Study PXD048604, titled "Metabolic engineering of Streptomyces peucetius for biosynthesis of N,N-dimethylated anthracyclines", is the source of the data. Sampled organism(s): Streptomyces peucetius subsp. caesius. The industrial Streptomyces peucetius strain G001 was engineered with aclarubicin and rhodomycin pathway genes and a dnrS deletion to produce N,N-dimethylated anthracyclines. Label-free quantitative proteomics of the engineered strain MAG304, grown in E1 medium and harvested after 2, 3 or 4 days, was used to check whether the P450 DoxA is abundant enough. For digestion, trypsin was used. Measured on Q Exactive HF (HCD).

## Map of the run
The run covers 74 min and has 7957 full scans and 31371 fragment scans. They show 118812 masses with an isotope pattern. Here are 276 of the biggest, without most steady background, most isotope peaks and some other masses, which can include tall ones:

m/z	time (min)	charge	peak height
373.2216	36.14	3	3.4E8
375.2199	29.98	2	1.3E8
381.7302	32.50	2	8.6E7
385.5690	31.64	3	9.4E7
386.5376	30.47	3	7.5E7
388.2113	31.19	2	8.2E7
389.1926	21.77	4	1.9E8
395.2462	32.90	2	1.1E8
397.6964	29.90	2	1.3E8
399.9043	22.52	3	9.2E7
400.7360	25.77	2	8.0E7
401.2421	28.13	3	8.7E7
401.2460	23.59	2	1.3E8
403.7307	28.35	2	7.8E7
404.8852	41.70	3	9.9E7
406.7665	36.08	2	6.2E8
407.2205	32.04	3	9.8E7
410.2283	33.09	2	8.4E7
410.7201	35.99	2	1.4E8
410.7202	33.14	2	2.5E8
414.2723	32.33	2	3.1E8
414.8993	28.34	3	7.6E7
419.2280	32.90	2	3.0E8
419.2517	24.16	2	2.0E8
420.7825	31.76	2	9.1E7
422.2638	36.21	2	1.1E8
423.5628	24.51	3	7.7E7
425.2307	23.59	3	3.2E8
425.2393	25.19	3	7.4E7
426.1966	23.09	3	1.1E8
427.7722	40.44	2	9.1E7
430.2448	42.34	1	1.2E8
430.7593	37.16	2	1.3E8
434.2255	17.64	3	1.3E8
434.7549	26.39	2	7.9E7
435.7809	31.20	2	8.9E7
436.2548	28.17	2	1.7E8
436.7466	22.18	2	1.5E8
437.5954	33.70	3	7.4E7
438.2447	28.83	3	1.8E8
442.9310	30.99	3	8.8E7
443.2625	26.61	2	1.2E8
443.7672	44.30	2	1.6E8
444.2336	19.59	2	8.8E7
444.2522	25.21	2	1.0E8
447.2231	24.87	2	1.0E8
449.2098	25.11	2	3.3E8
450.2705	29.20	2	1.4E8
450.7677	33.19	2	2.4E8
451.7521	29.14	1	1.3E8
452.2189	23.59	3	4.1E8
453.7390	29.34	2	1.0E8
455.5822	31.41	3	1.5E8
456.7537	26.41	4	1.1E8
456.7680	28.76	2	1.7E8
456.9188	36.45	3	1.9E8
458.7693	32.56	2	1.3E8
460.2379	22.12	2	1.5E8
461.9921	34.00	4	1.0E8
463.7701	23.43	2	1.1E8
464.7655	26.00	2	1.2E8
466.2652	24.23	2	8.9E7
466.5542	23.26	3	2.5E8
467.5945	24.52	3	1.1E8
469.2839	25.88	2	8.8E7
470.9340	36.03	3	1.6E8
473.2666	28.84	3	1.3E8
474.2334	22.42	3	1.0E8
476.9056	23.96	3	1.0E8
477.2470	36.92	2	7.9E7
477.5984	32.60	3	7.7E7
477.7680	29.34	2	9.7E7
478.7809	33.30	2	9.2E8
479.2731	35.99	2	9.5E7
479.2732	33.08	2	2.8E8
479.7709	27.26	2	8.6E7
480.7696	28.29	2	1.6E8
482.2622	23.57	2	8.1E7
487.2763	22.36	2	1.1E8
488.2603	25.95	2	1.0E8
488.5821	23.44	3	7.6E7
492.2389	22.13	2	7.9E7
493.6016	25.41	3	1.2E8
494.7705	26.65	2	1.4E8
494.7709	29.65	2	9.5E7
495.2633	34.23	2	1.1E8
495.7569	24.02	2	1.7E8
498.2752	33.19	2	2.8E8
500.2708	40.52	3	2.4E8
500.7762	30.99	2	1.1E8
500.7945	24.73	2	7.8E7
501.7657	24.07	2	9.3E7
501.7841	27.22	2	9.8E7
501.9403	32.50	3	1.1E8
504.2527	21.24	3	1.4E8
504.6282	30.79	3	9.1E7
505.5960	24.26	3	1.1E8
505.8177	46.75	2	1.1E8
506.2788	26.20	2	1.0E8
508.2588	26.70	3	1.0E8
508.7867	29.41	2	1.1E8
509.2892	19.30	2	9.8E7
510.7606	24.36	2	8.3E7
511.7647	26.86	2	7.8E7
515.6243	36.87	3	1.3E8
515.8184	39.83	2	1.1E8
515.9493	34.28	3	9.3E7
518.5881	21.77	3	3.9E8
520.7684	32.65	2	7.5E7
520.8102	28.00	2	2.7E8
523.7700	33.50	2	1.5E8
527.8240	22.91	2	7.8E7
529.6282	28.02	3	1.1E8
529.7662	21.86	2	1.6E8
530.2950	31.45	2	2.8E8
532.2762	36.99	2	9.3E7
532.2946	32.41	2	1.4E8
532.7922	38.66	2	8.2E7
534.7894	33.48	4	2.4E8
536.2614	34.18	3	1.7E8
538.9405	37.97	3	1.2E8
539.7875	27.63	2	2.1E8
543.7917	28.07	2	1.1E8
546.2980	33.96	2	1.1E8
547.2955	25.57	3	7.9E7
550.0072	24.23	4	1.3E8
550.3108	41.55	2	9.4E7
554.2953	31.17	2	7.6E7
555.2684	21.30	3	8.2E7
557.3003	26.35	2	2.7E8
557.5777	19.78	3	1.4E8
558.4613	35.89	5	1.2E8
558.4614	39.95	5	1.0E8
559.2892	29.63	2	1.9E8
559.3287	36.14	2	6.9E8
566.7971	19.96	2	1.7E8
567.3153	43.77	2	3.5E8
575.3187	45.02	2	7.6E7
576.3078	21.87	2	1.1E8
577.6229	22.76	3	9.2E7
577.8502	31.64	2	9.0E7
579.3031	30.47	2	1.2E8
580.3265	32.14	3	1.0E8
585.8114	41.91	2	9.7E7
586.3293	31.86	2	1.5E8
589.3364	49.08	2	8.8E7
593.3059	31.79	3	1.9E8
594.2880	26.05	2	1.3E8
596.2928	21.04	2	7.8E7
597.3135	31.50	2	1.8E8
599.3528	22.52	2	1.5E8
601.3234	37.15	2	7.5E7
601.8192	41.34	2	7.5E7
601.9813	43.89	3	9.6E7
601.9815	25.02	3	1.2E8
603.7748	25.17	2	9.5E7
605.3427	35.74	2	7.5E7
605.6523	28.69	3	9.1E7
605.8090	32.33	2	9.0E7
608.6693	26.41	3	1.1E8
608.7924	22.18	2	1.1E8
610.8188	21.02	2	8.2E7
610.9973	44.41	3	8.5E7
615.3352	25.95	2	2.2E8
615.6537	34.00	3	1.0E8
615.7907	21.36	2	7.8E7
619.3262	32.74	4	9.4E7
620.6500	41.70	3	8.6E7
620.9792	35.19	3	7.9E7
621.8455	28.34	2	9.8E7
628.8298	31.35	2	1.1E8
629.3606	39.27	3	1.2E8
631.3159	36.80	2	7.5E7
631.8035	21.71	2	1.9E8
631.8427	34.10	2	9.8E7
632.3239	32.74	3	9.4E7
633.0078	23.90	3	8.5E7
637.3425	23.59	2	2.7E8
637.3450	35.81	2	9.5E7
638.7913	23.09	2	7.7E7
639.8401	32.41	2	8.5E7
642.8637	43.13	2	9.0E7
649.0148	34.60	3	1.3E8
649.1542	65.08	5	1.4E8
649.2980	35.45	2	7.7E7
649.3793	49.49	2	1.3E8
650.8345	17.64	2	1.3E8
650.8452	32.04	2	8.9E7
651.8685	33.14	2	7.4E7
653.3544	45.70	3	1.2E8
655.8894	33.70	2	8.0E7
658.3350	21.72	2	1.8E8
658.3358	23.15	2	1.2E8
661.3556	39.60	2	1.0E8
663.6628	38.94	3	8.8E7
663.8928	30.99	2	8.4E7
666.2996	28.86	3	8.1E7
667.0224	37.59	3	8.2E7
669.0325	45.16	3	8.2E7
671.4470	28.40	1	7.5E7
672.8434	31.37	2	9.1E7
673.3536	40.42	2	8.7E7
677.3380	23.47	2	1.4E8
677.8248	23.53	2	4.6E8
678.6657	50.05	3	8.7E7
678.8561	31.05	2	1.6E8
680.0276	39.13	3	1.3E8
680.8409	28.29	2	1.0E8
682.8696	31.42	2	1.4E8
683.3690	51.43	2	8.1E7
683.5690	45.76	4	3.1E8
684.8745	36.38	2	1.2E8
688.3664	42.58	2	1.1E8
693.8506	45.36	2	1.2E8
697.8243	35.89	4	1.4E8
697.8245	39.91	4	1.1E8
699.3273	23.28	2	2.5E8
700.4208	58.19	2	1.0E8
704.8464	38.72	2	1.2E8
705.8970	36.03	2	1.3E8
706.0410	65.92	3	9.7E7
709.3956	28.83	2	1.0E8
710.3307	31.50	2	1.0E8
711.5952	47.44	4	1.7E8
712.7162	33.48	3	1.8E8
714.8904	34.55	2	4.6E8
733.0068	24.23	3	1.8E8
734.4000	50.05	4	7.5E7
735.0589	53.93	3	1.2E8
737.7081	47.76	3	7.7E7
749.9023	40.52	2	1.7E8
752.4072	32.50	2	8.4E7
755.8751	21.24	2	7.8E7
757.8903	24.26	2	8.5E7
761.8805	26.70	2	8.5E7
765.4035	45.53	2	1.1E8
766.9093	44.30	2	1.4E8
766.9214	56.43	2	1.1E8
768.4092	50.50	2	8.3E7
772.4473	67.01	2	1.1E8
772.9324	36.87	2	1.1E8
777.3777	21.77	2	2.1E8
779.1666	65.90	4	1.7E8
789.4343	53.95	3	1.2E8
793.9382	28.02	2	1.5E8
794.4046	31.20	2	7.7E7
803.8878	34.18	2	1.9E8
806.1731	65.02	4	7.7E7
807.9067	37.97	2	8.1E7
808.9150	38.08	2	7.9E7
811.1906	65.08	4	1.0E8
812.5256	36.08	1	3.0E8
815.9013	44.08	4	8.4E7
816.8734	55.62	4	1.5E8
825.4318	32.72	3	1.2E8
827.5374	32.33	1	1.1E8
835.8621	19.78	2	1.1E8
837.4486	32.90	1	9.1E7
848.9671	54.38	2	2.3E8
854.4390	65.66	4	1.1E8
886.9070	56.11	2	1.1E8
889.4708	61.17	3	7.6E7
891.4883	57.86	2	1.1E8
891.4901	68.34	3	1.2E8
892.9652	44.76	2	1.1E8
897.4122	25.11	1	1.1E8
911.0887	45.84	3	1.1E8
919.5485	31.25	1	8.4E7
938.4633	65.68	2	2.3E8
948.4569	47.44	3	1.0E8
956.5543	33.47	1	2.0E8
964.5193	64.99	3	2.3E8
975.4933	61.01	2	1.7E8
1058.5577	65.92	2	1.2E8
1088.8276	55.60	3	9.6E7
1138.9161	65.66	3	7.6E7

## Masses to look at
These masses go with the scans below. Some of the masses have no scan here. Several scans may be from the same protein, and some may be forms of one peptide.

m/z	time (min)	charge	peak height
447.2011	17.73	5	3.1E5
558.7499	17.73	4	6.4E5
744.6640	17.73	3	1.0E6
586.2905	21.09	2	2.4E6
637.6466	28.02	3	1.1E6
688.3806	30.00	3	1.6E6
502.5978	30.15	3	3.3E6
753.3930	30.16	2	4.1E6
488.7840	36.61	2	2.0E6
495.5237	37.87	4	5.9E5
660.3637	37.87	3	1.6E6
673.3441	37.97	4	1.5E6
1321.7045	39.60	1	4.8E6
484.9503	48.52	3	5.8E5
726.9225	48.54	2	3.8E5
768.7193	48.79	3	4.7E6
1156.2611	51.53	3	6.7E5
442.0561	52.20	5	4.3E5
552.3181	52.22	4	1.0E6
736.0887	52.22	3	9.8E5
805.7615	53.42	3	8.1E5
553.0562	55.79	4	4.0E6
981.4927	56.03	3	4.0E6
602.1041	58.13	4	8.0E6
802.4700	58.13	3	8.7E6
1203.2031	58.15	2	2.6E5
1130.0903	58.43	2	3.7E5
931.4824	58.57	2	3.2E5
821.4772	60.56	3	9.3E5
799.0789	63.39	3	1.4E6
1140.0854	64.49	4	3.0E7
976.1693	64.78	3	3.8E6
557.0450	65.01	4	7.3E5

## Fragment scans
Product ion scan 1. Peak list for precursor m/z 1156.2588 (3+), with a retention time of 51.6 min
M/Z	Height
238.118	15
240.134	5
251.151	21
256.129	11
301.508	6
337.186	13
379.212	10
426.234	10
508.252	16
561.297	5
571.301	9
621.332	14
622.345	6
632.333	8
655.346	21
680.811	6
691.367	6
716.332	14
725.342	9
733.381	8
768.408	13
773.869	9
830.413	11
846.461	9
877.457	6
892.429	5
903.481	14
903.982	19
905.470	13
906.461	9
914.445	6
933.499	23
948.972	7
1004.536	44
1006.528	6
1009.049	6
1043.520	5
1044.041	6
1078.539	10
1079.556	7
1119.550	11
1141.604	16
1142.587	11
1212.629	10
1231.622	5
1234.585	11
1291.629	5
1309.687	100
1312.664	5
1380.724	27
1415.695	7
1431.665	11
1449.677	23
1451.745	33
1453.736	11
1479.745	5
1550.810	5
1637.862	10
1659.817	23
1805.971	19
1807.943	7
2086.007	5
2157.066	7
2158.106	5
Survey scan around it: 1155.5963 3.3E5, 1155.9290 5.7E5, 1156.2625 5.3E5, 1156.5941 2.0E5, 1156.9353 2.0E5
Fragment matches:
1309.687,y13
1004.536,b8
1451.745,y15
1380.724,y14
1449.677,b13
1659.817,b15
933.499,y9
655.346,y13^2
251.151,b2
1805.971,y19
903.982,y19^2 iso1
508.252,b4
1141.604,y11
238.118,int. SAP-18
621.332,b5
903.481,y19^2
716.332,b13-18^2
768.408,b6
905.470,b7
1234.585,b10
256.129,int. SAP
1431.665,b13-18
1119.550,b9
830.413,b15^2
1212.629,y12
1637.862,y17
1078.539,b21^2
379.212,b3
426.234,int. PASVA
846.461,y8
725.342,b13^2
773.869,b14^2
571.301,y11^2
632.333,y6
733.381,y7
948.972,b18-18^2
680.811,b12-18^2
914.445,b17^2
1550.810,y16
561.297,y5
240.134,int. AAP
1291.629,b11
Top candidate: IHQEIFHVDDGSAPLPASVAAPAHASLTATLDGR isolated at M+2
Confidence: very strong
Protein: Phenylacetic acid degradation NADH oxidoreductase (paaE, Q700Z0)

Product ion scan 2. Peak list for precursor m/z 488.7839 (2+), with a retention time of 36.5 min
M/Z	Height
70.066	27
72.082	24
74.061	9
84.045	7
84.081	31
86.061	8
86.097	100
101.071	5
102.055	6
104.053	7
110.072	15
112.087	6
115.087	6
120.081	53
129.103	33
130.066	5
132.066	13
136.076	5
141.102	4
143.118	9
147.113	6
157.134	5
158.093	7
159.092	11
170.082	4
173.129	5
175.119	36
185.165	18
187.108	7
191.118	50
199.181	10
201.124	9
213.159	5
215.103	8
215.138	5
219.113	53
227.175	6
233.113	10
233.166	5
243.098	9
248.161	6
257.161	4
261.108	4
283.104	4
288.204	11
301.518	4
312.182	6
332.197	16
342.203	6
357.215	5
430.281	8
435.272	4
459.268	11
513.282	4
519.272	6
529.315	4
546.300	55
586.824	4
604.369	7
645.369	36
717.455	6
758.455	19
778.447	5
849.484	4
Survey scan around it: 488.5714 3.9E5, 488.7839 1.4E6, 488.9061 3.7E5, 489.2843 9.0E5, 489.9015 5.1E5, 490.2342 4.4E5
Fragment matches:
86.097,Imm-L/I
546.300,y5
120.081,Imm-F
219.113,b2
191.118,a2
175.119,y1
645.369,y6
72.082,Imm-V
758.455,y7
185.165,int. LV-28
332.197,b3
459.268,y4
158.093,y1-17
187.108,int. VS
84.045,Imm-Q-17
112.087,Imm-R-17
101.071,Imm-Q
357.215,int. LVSG
213.159,int. LV
257.161,y2-17
Top candidate: AFLVSGQVR
Confidence: very strong
Protein: Phenylacetic acid degradation NADH oxidoreductase (paaE, Q700Z0)

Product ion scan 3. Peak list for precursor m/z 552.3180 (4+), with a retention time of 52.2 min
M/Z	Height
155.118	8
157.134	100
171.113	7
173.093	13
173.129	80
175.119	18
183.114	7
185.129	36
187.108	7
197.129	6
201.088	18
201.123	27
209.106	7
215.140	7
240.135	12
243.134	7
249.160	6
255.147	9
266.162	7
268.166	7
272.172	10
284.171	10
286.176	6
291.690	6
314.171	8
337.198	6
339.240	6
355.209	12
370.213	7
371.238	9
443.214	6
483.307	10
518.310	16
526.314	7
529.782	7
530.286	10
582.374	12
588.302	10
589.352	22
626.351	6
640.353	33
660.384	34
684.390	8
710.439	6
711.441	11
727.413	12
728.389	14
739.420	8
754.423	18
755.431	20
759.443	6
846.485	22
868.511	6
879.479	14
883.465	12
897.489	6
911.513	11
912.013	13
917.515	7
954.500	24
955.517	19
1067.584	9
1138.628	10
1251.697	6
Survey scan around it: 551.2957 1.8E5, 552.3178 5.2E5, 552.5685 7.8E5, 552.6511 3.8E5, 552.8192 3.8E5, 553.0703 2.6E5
Fragment matches:
157.134,a2
185.129,b2
954.500,y9
755.431,b15^2
754.423,y7
912.013,y17^2 iso1
883.465,y8
582.374,y5
355.209,y3
911.513,y17^2
284.171,y2
1138.628,y11
483.307,y4
1067.584,y10
314.171,int. AEL
266.162,y2-18
917.515,b18-18^2
268.166,b3-18
286.176,b3
626.351,y12^2
291.690,y5^2
1251.697,y12
337.198,y3-18
443.214,int. AELE
Top candidate: ALTVAELEKLAIAEGDVKAHK
Confidence: very strong

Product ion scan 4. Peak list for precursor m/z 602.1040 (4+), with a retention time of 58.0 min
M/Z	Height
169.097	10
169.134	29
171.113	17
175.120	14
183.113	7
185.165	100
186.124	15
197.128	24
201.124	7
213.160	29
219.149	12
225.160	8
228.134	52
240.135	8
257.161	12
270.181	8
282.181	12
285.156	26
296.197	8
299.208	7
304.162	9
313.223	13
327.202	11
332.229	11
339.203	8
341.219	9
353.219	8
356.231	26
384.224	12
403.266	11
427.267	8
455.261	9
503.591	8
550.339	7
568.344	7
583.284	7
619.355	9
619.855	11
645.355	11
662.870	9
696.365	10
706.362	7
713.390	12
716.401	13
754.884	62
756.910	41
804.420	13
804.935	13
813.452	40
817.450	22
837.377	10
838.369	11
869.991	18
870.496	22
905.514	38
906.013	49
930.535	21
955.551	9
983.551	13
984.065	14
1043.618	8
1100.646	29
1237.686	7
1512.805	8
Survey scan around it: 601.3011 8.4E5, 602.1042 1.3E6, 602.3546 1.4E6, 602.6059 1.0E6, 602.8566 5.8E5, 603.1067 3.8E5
Fragment matches:
185.165,a2
228.134,int. LGG
906.013,y18^2 iso1
756.910,y15^2
813.452,y16^2
905.514,y18^2
1100.646,y11
213.160,b2
285.156,int. GGLG
817.450,y8
870.496,y17^2 iso1
930.535,y9
869.991,y17^2
171.113,int. LG
186.124,int. GK
716.401,y7
804.935,y16-17^2
983.551,y20^2
257.161,int. AGK
713.390,y14^2
403.266,y4
327.202,b4
332.229,y3
619.855,y12^2 iso1
662.870,y13^2
619.355,y12^2
341.219,int. LGGL
270.181,b3
1512.805,y15
1043.618,y10
183.113,int. IS-18
1237.686,y12
299.208,a4
201.124,int. IS
Top candidate: VLGGLGVAIISTSHGLLTGQQAGKK
Confidence: very strong

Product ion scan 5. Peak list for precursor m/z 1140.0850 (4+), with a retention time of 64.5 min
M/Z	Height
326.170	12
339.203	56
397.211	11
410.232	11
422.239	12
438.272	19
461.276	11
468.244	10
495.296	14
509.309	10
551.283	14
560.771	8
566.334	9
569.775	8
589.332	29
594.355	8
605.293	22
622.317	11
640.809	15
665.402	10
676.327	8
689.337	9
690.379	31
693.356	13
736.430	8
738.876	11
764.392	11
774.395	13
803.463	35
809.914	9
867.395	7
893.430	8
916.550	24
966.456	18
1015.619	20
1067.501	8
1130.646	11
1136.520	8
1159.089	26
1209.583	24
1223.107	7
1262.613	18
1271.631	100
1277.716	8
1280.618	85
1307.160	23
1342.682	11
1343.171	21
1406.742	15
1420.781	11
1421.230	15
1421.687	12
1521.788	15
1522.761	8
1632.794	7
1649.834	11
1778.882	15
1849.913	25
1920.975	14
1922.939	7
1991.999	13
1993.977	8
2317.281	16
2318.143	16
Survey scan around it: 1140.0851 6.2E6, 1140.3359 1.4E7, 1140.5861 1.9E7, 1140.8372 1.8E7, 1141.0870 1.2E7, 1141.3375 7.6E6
Fragment matches: no assignments
Top candidate: unknown

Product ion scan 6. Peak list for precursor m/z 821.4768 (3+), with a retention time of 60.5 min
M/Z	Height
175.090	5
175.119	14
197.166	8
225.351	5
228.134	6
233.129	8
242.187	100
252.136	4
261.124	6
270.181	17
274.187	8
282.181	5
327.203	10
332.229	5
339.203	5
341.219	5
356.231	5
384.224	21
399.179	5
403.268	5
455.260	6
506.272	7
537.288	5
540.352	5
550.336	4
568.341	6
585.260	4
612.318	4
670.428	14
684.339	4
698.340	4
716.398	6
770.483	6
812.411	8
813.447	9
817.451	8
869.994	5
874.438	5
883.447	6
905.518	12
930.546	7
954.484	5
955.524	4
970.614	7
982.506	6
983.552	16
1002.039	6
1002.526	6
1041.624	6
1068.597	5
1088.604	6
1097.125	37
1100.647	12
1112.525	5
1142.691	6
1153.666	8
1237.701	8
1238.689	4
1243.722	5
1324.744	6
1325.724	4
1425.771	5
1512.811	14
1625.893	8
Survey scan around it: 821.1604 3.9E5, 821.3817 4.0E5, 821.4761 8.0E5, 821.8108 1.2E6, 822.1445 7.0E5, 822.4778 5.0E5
Relative to scan 4, this peptide measures about 57.02 Da heavier. Shared peaks include scan 4's y9, y11, y12, y15, y16^2, y17^2, y18^2 and y20^2. Moved by the same mass: that scan's b2 to 270.181, b3 to 327.203, b4 to 384.224.
Fragment matches:
242.187,a2
1097.125,y23^2
384.224,b4
270.181,b2
983.552,y20^2
1512.811,y15
905.518,y18^2
1100.647,y11
327.203,b3
813.447,y16^2
1153.666,y24^2
1625.893,y16
817.451,y8
1237.701,y12
930.546,y9
228.134,int. LGG
1324.744,y13
716.398,y7
1088.604,y23-17^2
869.994,y17^2
356.231,a4
1425.771,y14
1068.597,y22^2
341.219,int. LGGL
332.229,y3
403.268,y4
Top candidate: (cam)-VLGGLGVAIISTSHGLLTGQQAGKK
Confidence: moderate

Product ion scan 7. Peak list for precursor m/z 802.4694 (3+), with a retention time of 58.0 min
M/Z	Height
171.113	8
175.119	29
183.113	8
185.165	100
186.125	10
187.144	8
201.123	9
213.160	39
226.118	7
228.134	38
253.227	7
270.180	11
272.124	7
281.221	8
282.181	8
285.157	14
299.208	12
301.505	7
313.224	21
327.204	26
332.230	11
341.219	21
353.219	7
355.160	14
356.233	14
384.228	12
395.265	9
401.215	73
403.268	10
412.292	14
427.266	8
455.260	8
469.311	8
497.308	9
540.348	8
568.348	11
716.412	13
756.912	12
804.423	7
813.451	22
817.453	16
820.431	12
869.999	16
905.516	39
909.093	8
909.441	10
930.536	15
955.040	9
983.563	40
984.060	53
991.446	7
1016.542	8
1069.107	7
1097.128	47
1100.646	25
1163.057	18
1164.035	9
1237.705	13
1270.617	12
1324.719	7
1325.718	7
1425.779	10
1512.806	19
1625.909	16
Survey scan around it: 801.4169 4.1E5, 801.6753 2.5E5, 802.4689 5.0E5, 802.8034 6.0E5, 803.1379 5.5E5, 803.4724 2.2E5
Same neutral mass as scan 4, in a different charge state and at about the same time. Shared peaks include scan 4's y11, y12, y15, y15^2, y16^2, y17^2, y18^2 and y20^2.
Fragment matches:
185.165,a2
984.060,y20^2 iso1
1097.128,y23^2
983.563,y20^2
905.516,y18^2
213.160,b2
228.134,int. LGG
327.204,b4
1100.646,y11
813.451,y16^2
341.219,int. LGGL
1512.806,y15
817.453,y8
1625.909,y16
869.999,y17^2
930.536,y9
285.157,int. GGLG
1237.705,y12
716.412,y7
756.912,y15^2
299.208,a4
332.230,y3
270.180,b3
403.268,y4
186.125,int. GK
1425.779,y14
497.308,b6
955.040,y19^2
201.123,int. IS
183.113,int. IS-18
171.113,int. LG
469.311,a6
1325.718,y13 iso1
1324.719,y13
Top candidate: VLGGLGVAIISTSHGLLTGQQAGKK
Confidence: very strong

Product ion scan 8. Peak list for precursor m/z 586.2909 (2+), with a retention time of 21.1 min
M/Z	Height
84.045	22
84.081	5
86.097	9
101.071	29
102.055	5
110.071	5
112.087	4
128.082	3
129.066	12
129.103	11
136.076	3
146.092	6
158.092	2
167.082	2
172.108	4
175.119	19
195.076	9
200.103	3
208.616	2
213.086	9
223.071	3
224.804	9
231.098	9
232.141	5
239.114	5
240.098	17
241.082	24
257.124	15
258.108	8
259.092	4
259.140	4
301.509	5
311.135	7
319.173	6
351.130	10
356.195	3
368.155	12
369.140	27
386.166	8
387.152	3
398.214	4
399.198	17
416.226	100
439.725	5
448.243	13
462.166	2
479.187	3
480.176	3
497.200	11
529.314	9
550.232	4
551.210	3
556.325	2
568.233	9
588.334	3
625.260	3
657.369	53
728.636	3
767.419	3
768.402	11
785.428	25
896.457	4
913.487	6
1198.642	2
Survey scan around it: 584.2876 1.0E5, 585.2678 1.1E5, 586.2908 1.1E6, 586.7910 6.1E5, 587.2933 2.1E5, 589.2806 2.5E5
Fragment matches:
416.226,y4
657.369,y7
101.071,Imm-Q
369.140,b3-18
785.428,y8
241.082,b2-18
84.045,Imm-E-18
175.119,y1
240.098,int. EQ-18
399.198,y4-17
257.124,int. QQ
448.243,y9-18^2
129.066,int. AG
368.155,int. EQQ-18
768.402,y8-17
497.200,b4-18
231.098,a2
529.314,y5
568.233,b5-18
86.097,Imm-L/I
258.108,int. EQ
386.166,int. EQQ
319.173,y3
913.487,y9
232.141,y2
102.055,a1
259.092,b2
112.087,Imm-R-17
398.214,y4-18
172.108,int. QA-28
896.457,y9-17
767.419,y8-18
200.103,int. QA
387.152,b3
625.260,b6-18
158.092,y1-17
Top candidate: EEQQAGLPSGR
Confidence: very strong
Protein: Phenylacetic acid degradation NADH oxidoreductase (paaE, Q700Z0)

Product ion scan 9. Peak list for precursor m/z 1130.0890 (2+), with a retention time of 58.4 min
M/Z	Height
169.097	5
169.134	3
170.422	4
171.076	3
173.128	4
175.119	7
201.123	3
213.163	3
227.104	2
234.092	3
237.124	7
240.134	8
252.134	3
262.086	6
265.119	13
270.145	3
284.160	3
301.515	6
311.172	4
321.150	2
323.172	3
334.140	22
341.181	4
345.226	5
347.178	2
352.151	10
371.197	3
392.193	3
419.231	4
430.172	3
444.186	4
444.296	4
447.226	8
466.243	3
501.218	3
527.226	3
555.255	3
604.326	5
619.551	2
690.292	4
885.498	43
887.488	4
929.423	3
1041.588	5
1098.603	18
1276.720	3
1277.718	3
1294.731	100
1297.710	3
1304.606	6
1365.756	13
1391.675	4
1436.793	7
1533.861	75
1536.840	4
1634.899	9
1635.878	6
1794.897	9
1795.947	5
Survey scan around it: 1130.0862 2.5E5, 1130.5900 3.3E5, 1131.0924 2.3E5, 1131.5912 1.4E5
Fragment matches:
1294.731,y13
1533.861,y16
885.498,y8
334.140,b3-18
1098.603,y11
265.119,b2
1365.756,y14
352.151,b3
1634.899,y17
447.226,b4-18
240.134,int. PAA
175.119,y1
237.124,a2
1436.793,y15
262.086,int. C(cam)T
169.097,int. PA
345.226,y3
1041.588,y10
604.326,y5
173.128,int. SI-28
444.296,y4
341.181,int. TPAA
311.172,int. PVGG
270.145,int. TPA
1277.718,y13-17
201.123,int. SI
234.092,int. C(cam)T-28
252.134,int. TPA-18
Top candidate: TYSIC(cam)TPAAPVGGVPALC(cam)VGIR
Confidence: very strong
Protein: Phenylacetic acid degradation NADH oxidoreductase (paaE, Q700Z0)

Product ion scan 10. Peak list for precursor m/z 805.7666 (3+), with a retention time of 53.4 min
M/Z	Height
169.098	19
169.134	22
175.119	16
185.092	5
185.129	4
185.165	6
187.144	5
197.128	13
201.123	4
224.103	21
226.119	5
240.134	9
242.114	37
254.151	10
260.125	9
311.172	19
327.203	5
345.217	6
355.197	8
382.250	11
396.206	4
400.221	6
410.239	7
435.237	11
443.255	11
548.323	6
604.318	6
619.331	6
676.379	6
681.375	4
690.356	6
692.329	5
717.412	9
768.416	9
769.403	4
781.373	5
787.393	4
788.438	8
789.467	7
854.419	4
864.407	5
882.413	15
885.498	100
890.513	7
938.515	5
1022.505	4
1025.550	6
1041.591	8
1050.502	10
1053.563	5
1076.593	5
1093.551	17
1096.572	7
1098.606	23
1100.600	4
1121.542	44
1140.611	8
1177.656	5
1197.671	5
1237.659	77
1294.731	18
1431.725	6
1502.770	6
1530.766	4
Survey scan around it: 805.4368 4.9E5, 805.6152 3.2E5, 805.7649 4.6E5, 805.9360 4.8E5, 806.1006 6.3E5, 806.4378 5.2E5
Against scan 9, the neutral mass is about 156.11 Da heavier. Shared peaks include that scan's y1, y5, y8, y10, y11 and y13.
Fragment matches:
885.498,y8
1121.542,b10
1098.606,y11
169.134,int. PV-28
169.098,int. PA
311.172,b5^2
1294.731,y13
1093.551,a10
175.119,y1
882.413,b7
197.128,int. PV
443.255,y8^2
1050.502,b9
254.151,int. PVG
717.412,y6
240.134,int. PAA
788.438,y7
1041.591,y10
410.239,int. PVGGV
1502.770,a15
1431.725,b14
604.318,y5
864.407,b7-18
781.373,b6
1197.671,y12
1530.766,b15
1022.505,a9
201.123,int. SI
854.419,a7
185.129,int. AL
Top candidate: RTYSIC(cam)TPAAPVGGVPALC(cam)VGIR
Confidence: strong
Protein: Phenylacetic acid degradation NADH oxidoreductase (paaE, Q700Z0)

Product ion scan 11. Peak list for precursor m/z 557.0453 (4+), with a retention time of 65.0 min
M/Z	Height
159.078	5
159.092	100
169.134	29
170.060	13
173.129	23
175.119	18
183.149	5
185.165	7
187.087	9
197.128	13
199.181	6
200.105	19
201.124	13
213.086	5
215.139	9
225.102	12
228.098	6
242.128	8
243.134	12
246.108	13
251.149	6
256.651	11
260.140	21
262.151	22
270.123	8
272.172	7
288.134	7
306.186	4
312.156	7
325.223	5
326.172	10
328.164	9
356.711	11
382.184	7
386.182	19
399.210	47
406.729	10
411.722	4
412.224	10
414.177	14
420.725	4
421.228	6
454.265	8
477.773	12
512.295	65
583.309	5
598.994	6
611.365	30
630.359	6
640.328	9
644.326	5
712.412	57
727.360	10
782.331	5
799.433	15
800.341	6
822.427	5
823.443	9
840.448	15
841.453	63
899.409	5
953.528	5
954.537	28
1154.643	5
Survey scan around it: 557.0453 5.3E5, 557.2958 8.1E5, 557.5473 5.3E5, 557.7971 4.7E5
Fragment matches:
159.092,Imm-W
512.295,y4
841.453,y7
712.412,y6
399.210,y3
611.365,y5
169.134,int. PV-28
954.537,y8
173.129,int. SL-28
262.151,y2
260.140,int. TW-28
175.119,y1
840.448,y15-17^2
799.433,y14^2
414.177,b4-18
197.128,int. PV
246.108,b3
201.124,int. SL
477.773,y8^2
243.134,int. LE
356.711,y6^2
256.651,y4^2
412.224,y7-18^2
823.443,y7-18
215.139,int. LE-28
640.328,int. PVKEGE
454.265,int. PVKE
270.123,int. TW-18
288.134,int. TW
382.184,y3-17
228.098,b3-18
421.228,y7^2
251.149,int. LH
325.223,int. PVK
159.078,int. GT
306.186,y5^2
Top candidate: SGTWPVKEGESLLETVLHSR
Confidence: very strong
Protein: Phenylacetic acid degradation NADH oxidoreductase (paaE, Q700Z0)

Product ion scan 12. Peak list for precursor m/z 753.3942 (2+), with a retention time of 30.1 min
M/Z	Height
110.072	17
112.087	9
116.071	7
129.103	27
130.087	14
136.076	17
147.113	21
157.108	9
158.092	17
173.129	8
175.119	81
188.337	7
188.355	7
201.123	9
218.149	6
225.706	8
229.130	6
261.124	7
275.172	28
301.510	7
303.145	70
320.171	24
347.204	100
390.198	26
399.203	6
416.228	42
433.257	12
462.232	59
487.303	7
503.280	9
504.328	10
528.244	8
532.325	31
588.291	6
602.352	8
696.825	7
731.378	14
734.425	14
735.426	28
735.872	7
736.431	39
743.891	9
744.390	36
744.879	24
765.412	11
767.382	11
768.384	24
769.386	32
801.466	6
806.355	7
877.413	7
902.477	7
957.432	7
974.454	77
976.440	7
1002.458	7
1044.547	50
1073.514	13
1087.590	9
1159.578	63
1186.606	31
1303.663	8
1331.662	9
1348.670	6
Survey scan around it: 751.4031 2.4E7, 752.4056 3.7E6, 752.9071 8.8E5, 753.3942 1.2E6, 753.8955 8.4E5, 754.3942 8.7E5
Fragment matches:
347.204,y3
175.119,y1
974.454,y10
303.145,b2-17
1159.578,b11
462.232,y4
1044.547,b10
416.228,b3-17
744.390,precursor-18^2
1186.606,y12
532.325,b4
744.879,precursor-17^2
320.171,b2
136.076,Imm-Y
158.092,y1-17
1073.514,y11
433.257,b3
504.328,a4
1331.662,b13
157.108,y1-18
112.087,Imm-R-17
1303.663,a13
957.432,y10-17
229.130,y2-17
801.466,b7
Top candidate: YRLVPATGADDTAR
Confidence: very strong

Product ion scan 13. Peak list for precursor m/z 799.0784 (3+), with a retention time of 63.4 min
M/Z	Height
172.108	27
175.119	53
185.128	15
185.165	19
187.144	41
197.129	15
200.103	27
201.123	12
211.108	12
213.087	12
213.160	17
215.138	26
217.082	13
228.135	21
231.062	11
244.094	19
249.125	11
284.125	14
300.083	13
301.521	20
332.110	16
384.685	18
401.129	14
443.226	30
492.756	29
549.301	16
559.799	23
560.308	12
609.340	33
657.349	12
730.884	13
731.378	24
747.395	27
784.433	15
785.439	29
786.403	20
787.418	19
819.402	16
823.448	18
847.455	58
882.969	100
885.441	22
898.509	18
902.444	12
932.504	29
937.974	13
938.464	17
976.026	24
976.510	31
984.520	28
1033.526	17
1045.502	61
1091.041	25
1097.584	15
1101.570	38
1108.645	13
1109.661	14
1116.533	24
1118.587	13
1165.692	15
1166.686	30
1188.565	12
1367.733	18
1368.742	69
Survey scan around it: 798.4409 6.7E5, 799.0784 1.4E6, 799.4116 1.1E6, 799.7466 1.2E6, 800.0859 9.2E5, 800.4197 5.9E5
Fragment matches:
882.969,y15^2
847.455,y14^2
175.119,y1
187.144,a2
1101.570,y9-17
609.340,y10^2
932.504,y16^2
747.395,y12^2
215.138,b2
1091.041,y19^2
976.026,y17^2
559.799,y9^2
1033.526,y18^2
332.110,int. TDD
197.129,b2-18
1118.587,y9
902.444,b9
Top candidate: LTDDSVAVTFEVPAELRETFR
Confidence: very strong
Protein: Phenylacetic acid degradation NADH oxidoreductase (paaE, Q700Z0)

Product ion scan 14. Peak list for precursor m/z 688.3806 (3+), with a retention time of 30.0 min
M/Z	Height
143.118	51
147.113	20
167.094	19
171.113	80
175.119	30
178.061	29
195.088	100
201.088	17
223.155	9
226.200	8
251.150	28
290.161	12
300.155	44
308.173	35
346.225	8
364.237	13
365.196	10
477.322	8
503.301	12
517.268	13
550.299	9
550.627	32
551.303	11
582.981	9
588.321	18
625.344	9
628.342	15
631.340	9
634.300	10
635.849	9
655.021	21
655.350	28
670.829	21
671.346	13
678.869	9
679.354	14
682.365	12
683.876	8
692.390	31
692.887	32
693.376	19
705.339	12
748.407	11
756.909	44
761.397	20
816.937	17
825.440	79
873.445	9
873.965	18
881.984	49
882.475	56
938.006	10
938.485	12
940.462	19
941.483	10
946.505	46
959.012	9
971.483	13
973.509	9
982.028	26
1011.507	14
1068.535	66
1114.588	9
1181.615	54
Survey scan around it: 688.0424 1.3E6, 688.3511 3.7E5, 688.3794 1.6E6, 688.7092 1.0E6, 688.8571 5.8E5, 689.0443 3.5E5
Fragment matches: no assignments
Top candidate: not identified

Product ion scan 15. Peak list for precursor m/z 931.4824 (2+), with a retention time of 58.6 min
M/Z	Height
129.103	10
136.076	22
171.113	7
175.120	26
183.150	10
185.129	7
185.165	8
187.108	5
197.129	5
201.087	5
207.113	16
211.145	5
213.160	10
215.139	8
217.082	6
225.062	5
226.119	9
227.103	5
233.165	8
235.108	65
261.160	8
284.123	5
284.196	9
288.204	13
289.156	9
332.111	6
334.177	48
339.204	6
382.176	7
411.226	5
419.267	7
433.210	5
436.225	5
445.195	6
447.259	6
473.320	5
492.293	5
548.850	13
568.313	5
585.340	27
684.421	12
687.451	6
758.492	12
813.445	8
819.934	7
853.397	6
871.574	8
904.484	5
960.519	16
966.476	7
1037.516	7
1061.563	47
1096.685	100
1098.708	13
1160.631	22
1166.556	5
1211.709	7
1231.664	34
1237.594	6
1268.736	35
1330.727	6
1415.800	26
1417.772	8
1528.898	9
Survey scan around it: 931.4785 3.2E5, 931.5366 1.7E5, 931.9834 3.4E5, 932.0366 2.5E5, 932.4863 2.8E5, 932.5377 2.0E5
Fragment matches:
1061.563,y9
1231.664,y11
585.340,y5
175.120,y1
1160.631,y10
960.519,y8
288.204,y2
813.445,y7
1417.772,y13
215.139,b2
1330.727,y12
445.195,b4
332.111,int. TDD
197.129,b2-18
568.313,y5-17
411.226,int. PAEL
Top candidate: LTDDSVAVTFEVPAELR
Confidence: very strong
Protein: Phenylacetic acid degradation NADH oxidoreductase (paaE, Q700Z0)
Probable second peptide in the scan: YAVLFGDPQLALTAVKR, 2+, precursor 931.54. Ions: b2 235.108, b3 334.177, b4 447.259, y4 473.320, y6 687.451, y7 758.492, y8 871.574, y10 1096.685, y11 1211.709, y12 1268.736, y13 1415.800

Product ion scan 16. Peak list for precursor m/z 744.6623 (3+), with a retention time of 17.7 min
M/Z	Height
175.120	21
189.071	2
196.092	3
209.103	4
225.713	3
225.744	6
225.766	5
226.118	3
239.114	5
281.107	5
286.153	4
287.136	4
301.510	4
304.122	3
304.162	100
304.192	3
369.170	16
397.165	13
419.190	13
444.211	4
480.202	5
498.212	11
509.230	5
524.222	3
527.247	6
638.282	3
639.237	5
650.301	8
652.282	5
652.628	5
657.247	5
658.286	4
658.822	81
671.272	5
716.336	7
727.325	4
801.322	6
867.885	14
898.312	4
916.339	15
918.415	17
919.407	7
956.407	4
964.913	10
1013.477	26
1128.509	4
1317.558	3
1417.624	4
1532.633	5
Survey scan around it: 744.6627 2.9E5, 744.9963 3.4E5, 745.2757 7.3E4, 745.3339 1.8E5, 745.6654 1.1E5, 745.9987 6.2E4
Fragment matches:
304.162,y2
658.822,y10^2
175.120,y1
918.415,y15^2
369.170,a4
916.339,b9
867.885,y14^2
397.165,b4
419.190,y3
498.212,b5
964.913,b17^2
650.301,y10-17^2
716.336,y11^2
801.322,b8
480.202,b5-18
239.114,int. HT
671.272,y5
956.407,b17-17^2
286.153,y2-18
209.103,int. AH
287.136,y2-17
524.222,int. RHDD
189.071,b2
Top candidate: MGAHTTSDDPTKYRHDDER
Confidence: very strong

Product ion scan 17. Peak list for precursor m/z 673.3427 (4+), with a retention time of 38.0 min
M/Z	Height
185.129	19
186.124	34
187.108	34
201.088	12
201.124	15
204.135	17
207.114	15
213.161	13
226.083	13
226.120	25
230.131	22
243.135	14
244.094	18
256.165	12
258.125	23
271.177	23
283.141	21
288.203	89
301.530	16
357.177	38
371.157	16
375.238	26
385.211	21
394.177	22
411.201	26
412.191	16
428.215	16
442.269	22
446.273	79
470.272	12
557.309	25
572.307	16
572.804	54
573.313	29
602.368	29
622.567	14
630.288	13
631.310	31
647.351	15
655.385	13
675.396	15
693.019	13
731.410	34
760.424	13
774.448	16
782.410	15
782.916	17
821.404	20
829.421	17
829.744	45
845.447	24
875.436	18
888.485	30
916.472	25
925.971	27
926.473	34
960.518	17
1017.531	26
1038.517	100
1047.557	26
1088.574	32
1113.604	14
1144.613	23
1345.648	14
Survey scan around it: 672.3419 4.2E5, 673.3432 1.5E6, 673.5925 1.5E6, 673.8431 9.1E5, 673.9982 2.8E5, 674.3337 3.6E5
Fragment matches:
1038.517,y19^2
446.273,y4
357.177,int. EGVA
731.410,y7
926.473,y17^2 iso1
187.108,b2
1088.574,y10
602.368,y6
925.971,y17^2
375.238,y3
875.436,y16^2
829.421,y8-17
782.916,y14^2 iso1
782.410,y14^2
Top candidate: SVQDGKPQTGEVRYGLEDEGVALSR
Confidence: strong

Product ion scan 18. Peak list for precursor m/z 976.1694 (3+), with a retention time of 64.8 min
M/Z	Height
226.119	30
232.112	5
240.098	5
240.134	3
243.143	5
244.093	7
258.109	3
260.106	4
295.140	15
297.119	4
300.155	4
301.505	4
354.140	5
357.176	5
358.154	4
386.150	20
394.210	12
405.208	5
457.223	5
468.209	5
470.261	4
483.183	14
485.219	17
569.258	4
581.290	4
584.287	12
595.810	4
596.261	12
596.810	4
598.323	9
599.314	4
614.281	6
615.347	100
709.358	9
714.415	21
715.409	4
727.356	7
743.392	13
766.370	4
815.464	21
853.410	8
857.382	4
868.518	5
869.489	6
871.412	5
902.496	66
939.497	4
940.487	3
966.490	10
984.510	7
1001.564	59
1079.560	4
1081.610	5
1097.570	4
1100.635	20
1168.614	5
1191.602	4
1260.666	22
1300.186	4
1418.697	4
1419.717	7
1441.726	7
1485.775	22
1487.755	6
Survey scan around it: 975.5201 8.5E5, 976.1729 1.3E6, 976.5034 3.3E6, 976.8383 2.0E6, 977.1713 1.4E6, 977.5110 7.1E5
Fragment matches:
615.347,y5
902.496,y8
1001.564,y9
226.119,int. PQ
1260.666,y11
1485.775,y13
815.464,y7
714.415,y6
1100.635,y10
386.150,int. PQC(cam)
485.219,int. PQC(cam)V
483.183,b5-18
743.392,y13^2
584.287,int. PQC(cam)VV
966.490,b10-18
598.323,y5-17
709.358,b7-18
853.410,b9-18
244.093,int. GGE
1441.726,b15
984.510,b10
727.356,b7
614.281,b6
357.176,int. GGEL
871.412,b9
232.112,int. C(cam)V-28
240.098,b2-18
354.140,b4-18
405.208,y3
1168.614,b12
260.106,int. C(cam)V
766.370,b8-18
300.155,int. GEL
297.119,b3-18
258.109,b2
Top candidate: EQGGELLGSILASGEPQC(cam)VVSTVPLTER
Confidence: very strong

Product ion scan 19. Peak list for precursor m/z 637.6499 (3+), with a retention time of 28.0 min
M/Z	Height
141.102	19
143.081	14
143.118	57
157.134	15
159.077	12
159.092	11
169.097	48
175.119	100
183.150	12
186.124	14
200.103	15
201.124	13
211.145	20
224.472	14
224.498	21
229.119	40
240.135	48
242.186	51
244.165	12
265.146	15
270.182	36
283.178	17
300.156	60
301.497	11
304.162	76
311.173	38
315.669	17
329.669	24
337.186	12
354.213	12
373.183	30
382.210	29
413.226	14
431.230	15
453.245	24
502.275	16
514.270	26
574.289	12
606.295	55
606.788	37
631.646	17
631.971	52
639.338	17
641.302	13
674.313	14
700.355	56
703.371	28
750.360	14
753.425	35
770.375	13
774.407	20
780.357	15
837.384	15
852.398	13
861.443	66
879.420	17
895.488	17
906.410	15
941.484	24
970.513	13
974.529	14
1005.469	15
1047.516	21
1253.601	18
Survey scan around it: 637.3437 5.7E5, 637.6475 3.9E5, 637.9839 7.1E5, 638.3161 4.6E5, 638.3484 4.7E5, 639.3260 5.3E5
Fragment matches:
175.119,y1
700.355,y5
606.295,b11^2
631.971,precursor-17^3
373.183,b3
514.270,y4
329.669,b5^2
1253.601,y11
631.646,precursor-18^3
265.146,b4^2
413.226,y3
852.398,b8-17
641.302,b5-17
159.092,Imm-W
Top candidate: RTDREPGGLNDWTHTR
Confidence: strong

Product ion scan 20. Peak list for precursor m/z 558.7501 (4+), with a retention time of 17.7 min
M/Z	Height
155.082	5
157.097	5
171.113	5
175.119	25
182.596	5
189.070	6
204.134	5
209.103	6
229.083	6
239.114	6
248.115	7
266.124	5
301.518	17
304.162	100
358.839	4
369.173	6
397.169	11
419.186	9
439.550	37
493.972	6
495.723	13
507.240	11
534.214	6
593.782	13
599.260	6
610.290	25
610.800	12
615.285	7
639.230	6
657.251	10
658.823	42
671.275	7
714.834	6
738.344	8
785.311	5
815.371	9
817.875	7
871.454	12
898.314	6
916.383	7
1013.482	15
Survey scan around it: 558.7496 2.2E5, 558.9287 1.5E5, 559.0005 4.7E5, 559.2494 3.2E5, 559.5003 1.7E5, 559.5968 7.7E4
Same neutral mass as scan 16, at another charge and at about the same time. Recurring here: scan 16's b2, b4, y1, y2, y3, y5 and y10^2.
Fragment matches:
304.162,y2
658.823,y10^2
439.550,y10^3
610.290,y9^2
175.119,y1
495.723,y7^2
397.169,b4
419.186,y3
671.275,y5
239.114,int. HT
369.173,a4
599.260,b6
209.103,int. AH
534.214,y4
493.972,y16^4
189.070,b2
266.124,int. GAH
Top candidate: MGAHTTSDDPTKYRHDDER
Confidence: very strong

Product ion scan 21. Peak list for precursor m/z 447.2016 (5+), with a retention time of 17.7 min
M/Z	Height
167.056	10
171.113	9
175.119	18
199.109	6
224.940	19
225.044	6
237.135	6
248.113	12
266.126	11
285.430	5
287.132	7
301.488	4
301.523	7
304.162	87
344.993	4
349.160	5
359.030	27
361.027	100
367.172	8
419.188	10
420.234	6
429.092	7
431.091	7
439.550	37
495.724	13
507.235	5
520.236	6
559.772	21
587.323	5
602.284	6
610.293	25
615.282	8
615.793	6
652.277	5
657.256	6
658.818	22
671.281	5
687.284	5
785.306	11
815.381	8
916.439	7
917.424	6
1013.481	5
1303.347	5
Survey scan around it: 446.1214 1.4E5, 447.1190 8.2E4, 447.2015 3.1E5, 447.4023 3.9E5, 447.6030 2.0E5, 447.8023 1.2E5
Same neutral mass as scan 20, in a different charge state and at about the same time. Recurring here: that scan's y1, y2, y3, y5, y7^2, y9^2, y10^2 and y10^3.
Fragment matches:
304.162,y2
439.550,y10^3
610.293,y9^2
658.818,y10^2
559.772,y8^2
175.119,y1
495.724,y7^2
266.126,int. GAH
419.188,y3
171.113,int. PT-28
367.172,int. GAHT
287.132,y2-17
199.109,int. PT
671.281,y5
Top candidate: MGAHTTSDDPTKYRHDDER
Confidence: strong

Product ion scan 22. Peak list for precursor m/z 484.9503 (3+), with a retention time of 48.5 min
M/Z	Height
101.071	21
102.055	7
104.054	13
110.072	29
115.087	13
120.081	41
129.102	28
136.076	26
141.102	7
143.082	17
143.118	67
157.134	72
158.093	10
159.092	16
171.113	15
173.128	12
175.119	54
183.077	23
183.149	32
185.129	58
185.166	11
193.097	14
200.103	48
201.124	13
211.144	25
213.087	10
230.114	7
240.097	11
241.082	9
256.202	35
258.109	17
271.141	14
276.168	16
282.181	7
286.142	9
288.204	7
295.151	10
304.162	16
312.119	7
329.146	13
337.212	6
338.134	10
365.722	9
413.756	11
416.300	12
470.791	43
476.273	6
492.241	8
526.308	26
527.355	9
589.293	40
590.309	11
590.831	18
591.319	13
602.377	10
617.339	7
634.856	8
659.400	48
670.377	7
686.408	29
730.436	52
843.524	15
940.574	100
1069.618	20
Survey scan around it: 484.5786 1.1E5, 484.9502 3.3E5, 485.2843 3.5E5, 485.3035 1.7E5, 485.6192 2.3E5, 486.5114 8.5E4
Fragment matches:
940.574,y8
157.134,a2
185.129,b2
175.119,y1
730.436,y6
200.103,int. AQ
659.400,y5
470.791,y8^2
183.149,int. PL-28
526.308,y9-18^2
211.144,int. PL
101.071,Imm-Q
1069.618,y9
590.831,y10-17^2
143.082,int. AA
258.109,int. QE
159.092,Imm-W
843.524,y7
271.141,int. AAQ
115.087,int. AA-28
329.146,int. AQE
416.300,y3
240.097,int. QE-18
158.093,y1-17
602.377,y4
365.722,y6^2
634.856,y11^2
282.181,int. PLA
230.114,int. QE-28
102.055,Imm-E
670.377,y12^2
Top candidate: IAAQEPLAGWLKR
Confidence: very strong

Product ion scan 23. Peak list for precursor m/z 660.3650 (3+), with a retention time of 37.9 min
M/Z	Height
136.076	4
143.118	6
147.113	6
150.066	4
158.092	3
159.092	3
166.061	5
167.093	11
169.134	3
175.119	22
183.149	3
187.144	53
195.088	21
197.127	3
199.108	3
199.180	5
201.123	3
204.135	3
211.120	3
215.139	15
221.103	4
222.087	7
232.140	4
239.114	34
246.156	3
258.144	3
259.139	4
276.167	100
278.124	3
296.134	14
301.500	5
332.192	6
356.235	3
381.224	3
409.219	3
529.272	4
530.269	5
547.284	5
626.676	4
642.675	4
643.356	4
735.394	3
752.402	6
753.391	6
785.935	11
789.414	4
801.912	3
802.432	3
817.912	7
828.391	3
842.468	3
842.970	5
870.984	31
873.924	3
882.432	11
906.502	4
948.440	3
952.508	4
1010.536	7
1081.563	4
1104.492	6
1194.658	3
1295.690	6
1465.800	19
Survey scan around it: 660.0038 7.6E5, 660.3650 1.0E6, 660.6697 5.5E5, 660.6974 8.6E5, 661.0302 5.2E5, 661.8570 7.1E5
Fragment matches:
276.167,y2
187.144,int. LT-28
239.114,b2
870.984,y16^2
175.119,y1
195.088,int. HG
215.139,int. LT
296.134,b3
167.093,int. HG-28
785.935,y14^2
1010.536,y9-17
752.402,b7
842.970,y15^2 iso1
221.103,b2-18
952.508,b9
626.676,y17^3
259.139,y2-17
169.134,int. VP-28
842.468,y15^2
201.123,int. TV
381.224,a4
158.092,y1-17
409.219,b4
197.127,int. VP
211.120,a2
278.124,b3-18
Top candidate: THGLTIETVPIRGNVDTR
Confidence: strong

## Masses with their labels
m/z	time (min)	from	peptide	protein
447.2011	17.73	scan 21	MGAHTTSDDPTKYRHDDER	-
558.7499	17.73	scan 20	MGAHTTSDDPTKYRHDDER	-
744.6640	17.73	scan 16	MGAHTTSDDPTKYRHDDER	-
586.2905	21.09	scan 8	EEQQAGLPSGR	paaE
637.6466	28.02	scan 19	RTDREPGGLNDWTHTR	-
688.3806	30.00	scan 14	unknown	-
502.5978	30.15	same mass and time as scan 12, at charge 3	YRLVPATGADDTAR	-
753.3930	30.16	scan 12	YRLVPATGADDTAR	-
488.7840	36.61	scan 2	AFLVSGQVR	paaE
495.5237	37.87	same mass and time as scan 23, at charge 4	THGLTIETVPIRGNVDTR	-
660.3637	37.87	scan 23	THGLTIETVPIRGNVDTR	-
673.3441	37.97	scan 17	SVQDGKPQTGEVRYGLEDEGVALSR	-
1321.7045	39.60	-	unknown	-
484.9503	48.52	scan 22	IAAQEPLAGWLKR	-
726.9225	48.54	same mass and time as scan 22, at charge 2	IAAQEPLAGWLKR	-
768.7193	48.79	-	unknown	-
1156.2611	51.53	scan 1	IHQEIFHVDDGSAPLPASVAAPAHASLTATLDGR isolated at M+2	paaE
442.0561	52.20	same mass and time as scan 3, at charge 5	ALTVAELEKLAIAEGDVKAHK	-
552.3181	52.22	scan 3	ALTVAELEKLAIAEGDVKAHK	-
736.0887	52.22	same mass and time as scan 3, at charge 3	ALTVAELEKLAIAEGDVKAHK	-
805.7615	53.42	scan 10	RTYSIC(cam)TPAAPVGGVPALC(cam)VGIR	paaE
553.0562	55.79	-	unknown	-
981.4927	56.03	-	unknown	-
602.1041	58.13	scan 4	VLGGLGVAIISTSHGLLTGQQAGKK	-
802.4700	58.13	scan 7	VLGGLGVAIISTSHGLLTGQQAGKK	-
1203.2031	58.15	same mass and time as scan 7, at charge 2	VLGGLGVAIISTSHGLLTGQQAGKK	-
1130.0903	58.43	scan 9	TYSIC(cam)TPAAPVGGVPALC(cam)VGIR	paaE
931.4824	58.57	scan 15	LTDDSVAVTFEVPAELR	paaE
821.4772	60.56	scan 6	(cam)-VLGGLGVAIISTSHGLLTGQQAGKK (uncertain)	-
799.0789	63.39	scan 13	LTDDSVAVTFEVPAELRETFR	paaE
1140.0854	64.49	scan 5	unknown	-
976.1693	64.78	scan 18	EQGGELLGSILASGEPQC(cam)VVSTVPLTER	-
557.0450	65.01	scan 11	SGTWPVKEGESLLETVLHSR	paaE

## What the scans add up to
- Scans 1, 2, 8, 9, 10, 11, 13 and 15: 8 peptides of Phenylacetic acid degradation NADH oxidoreductase (paaE, Q700Z0). These scans cover residues 13-33, 53-75, 180-190, 238-291 and 308-316 of its 351 residues.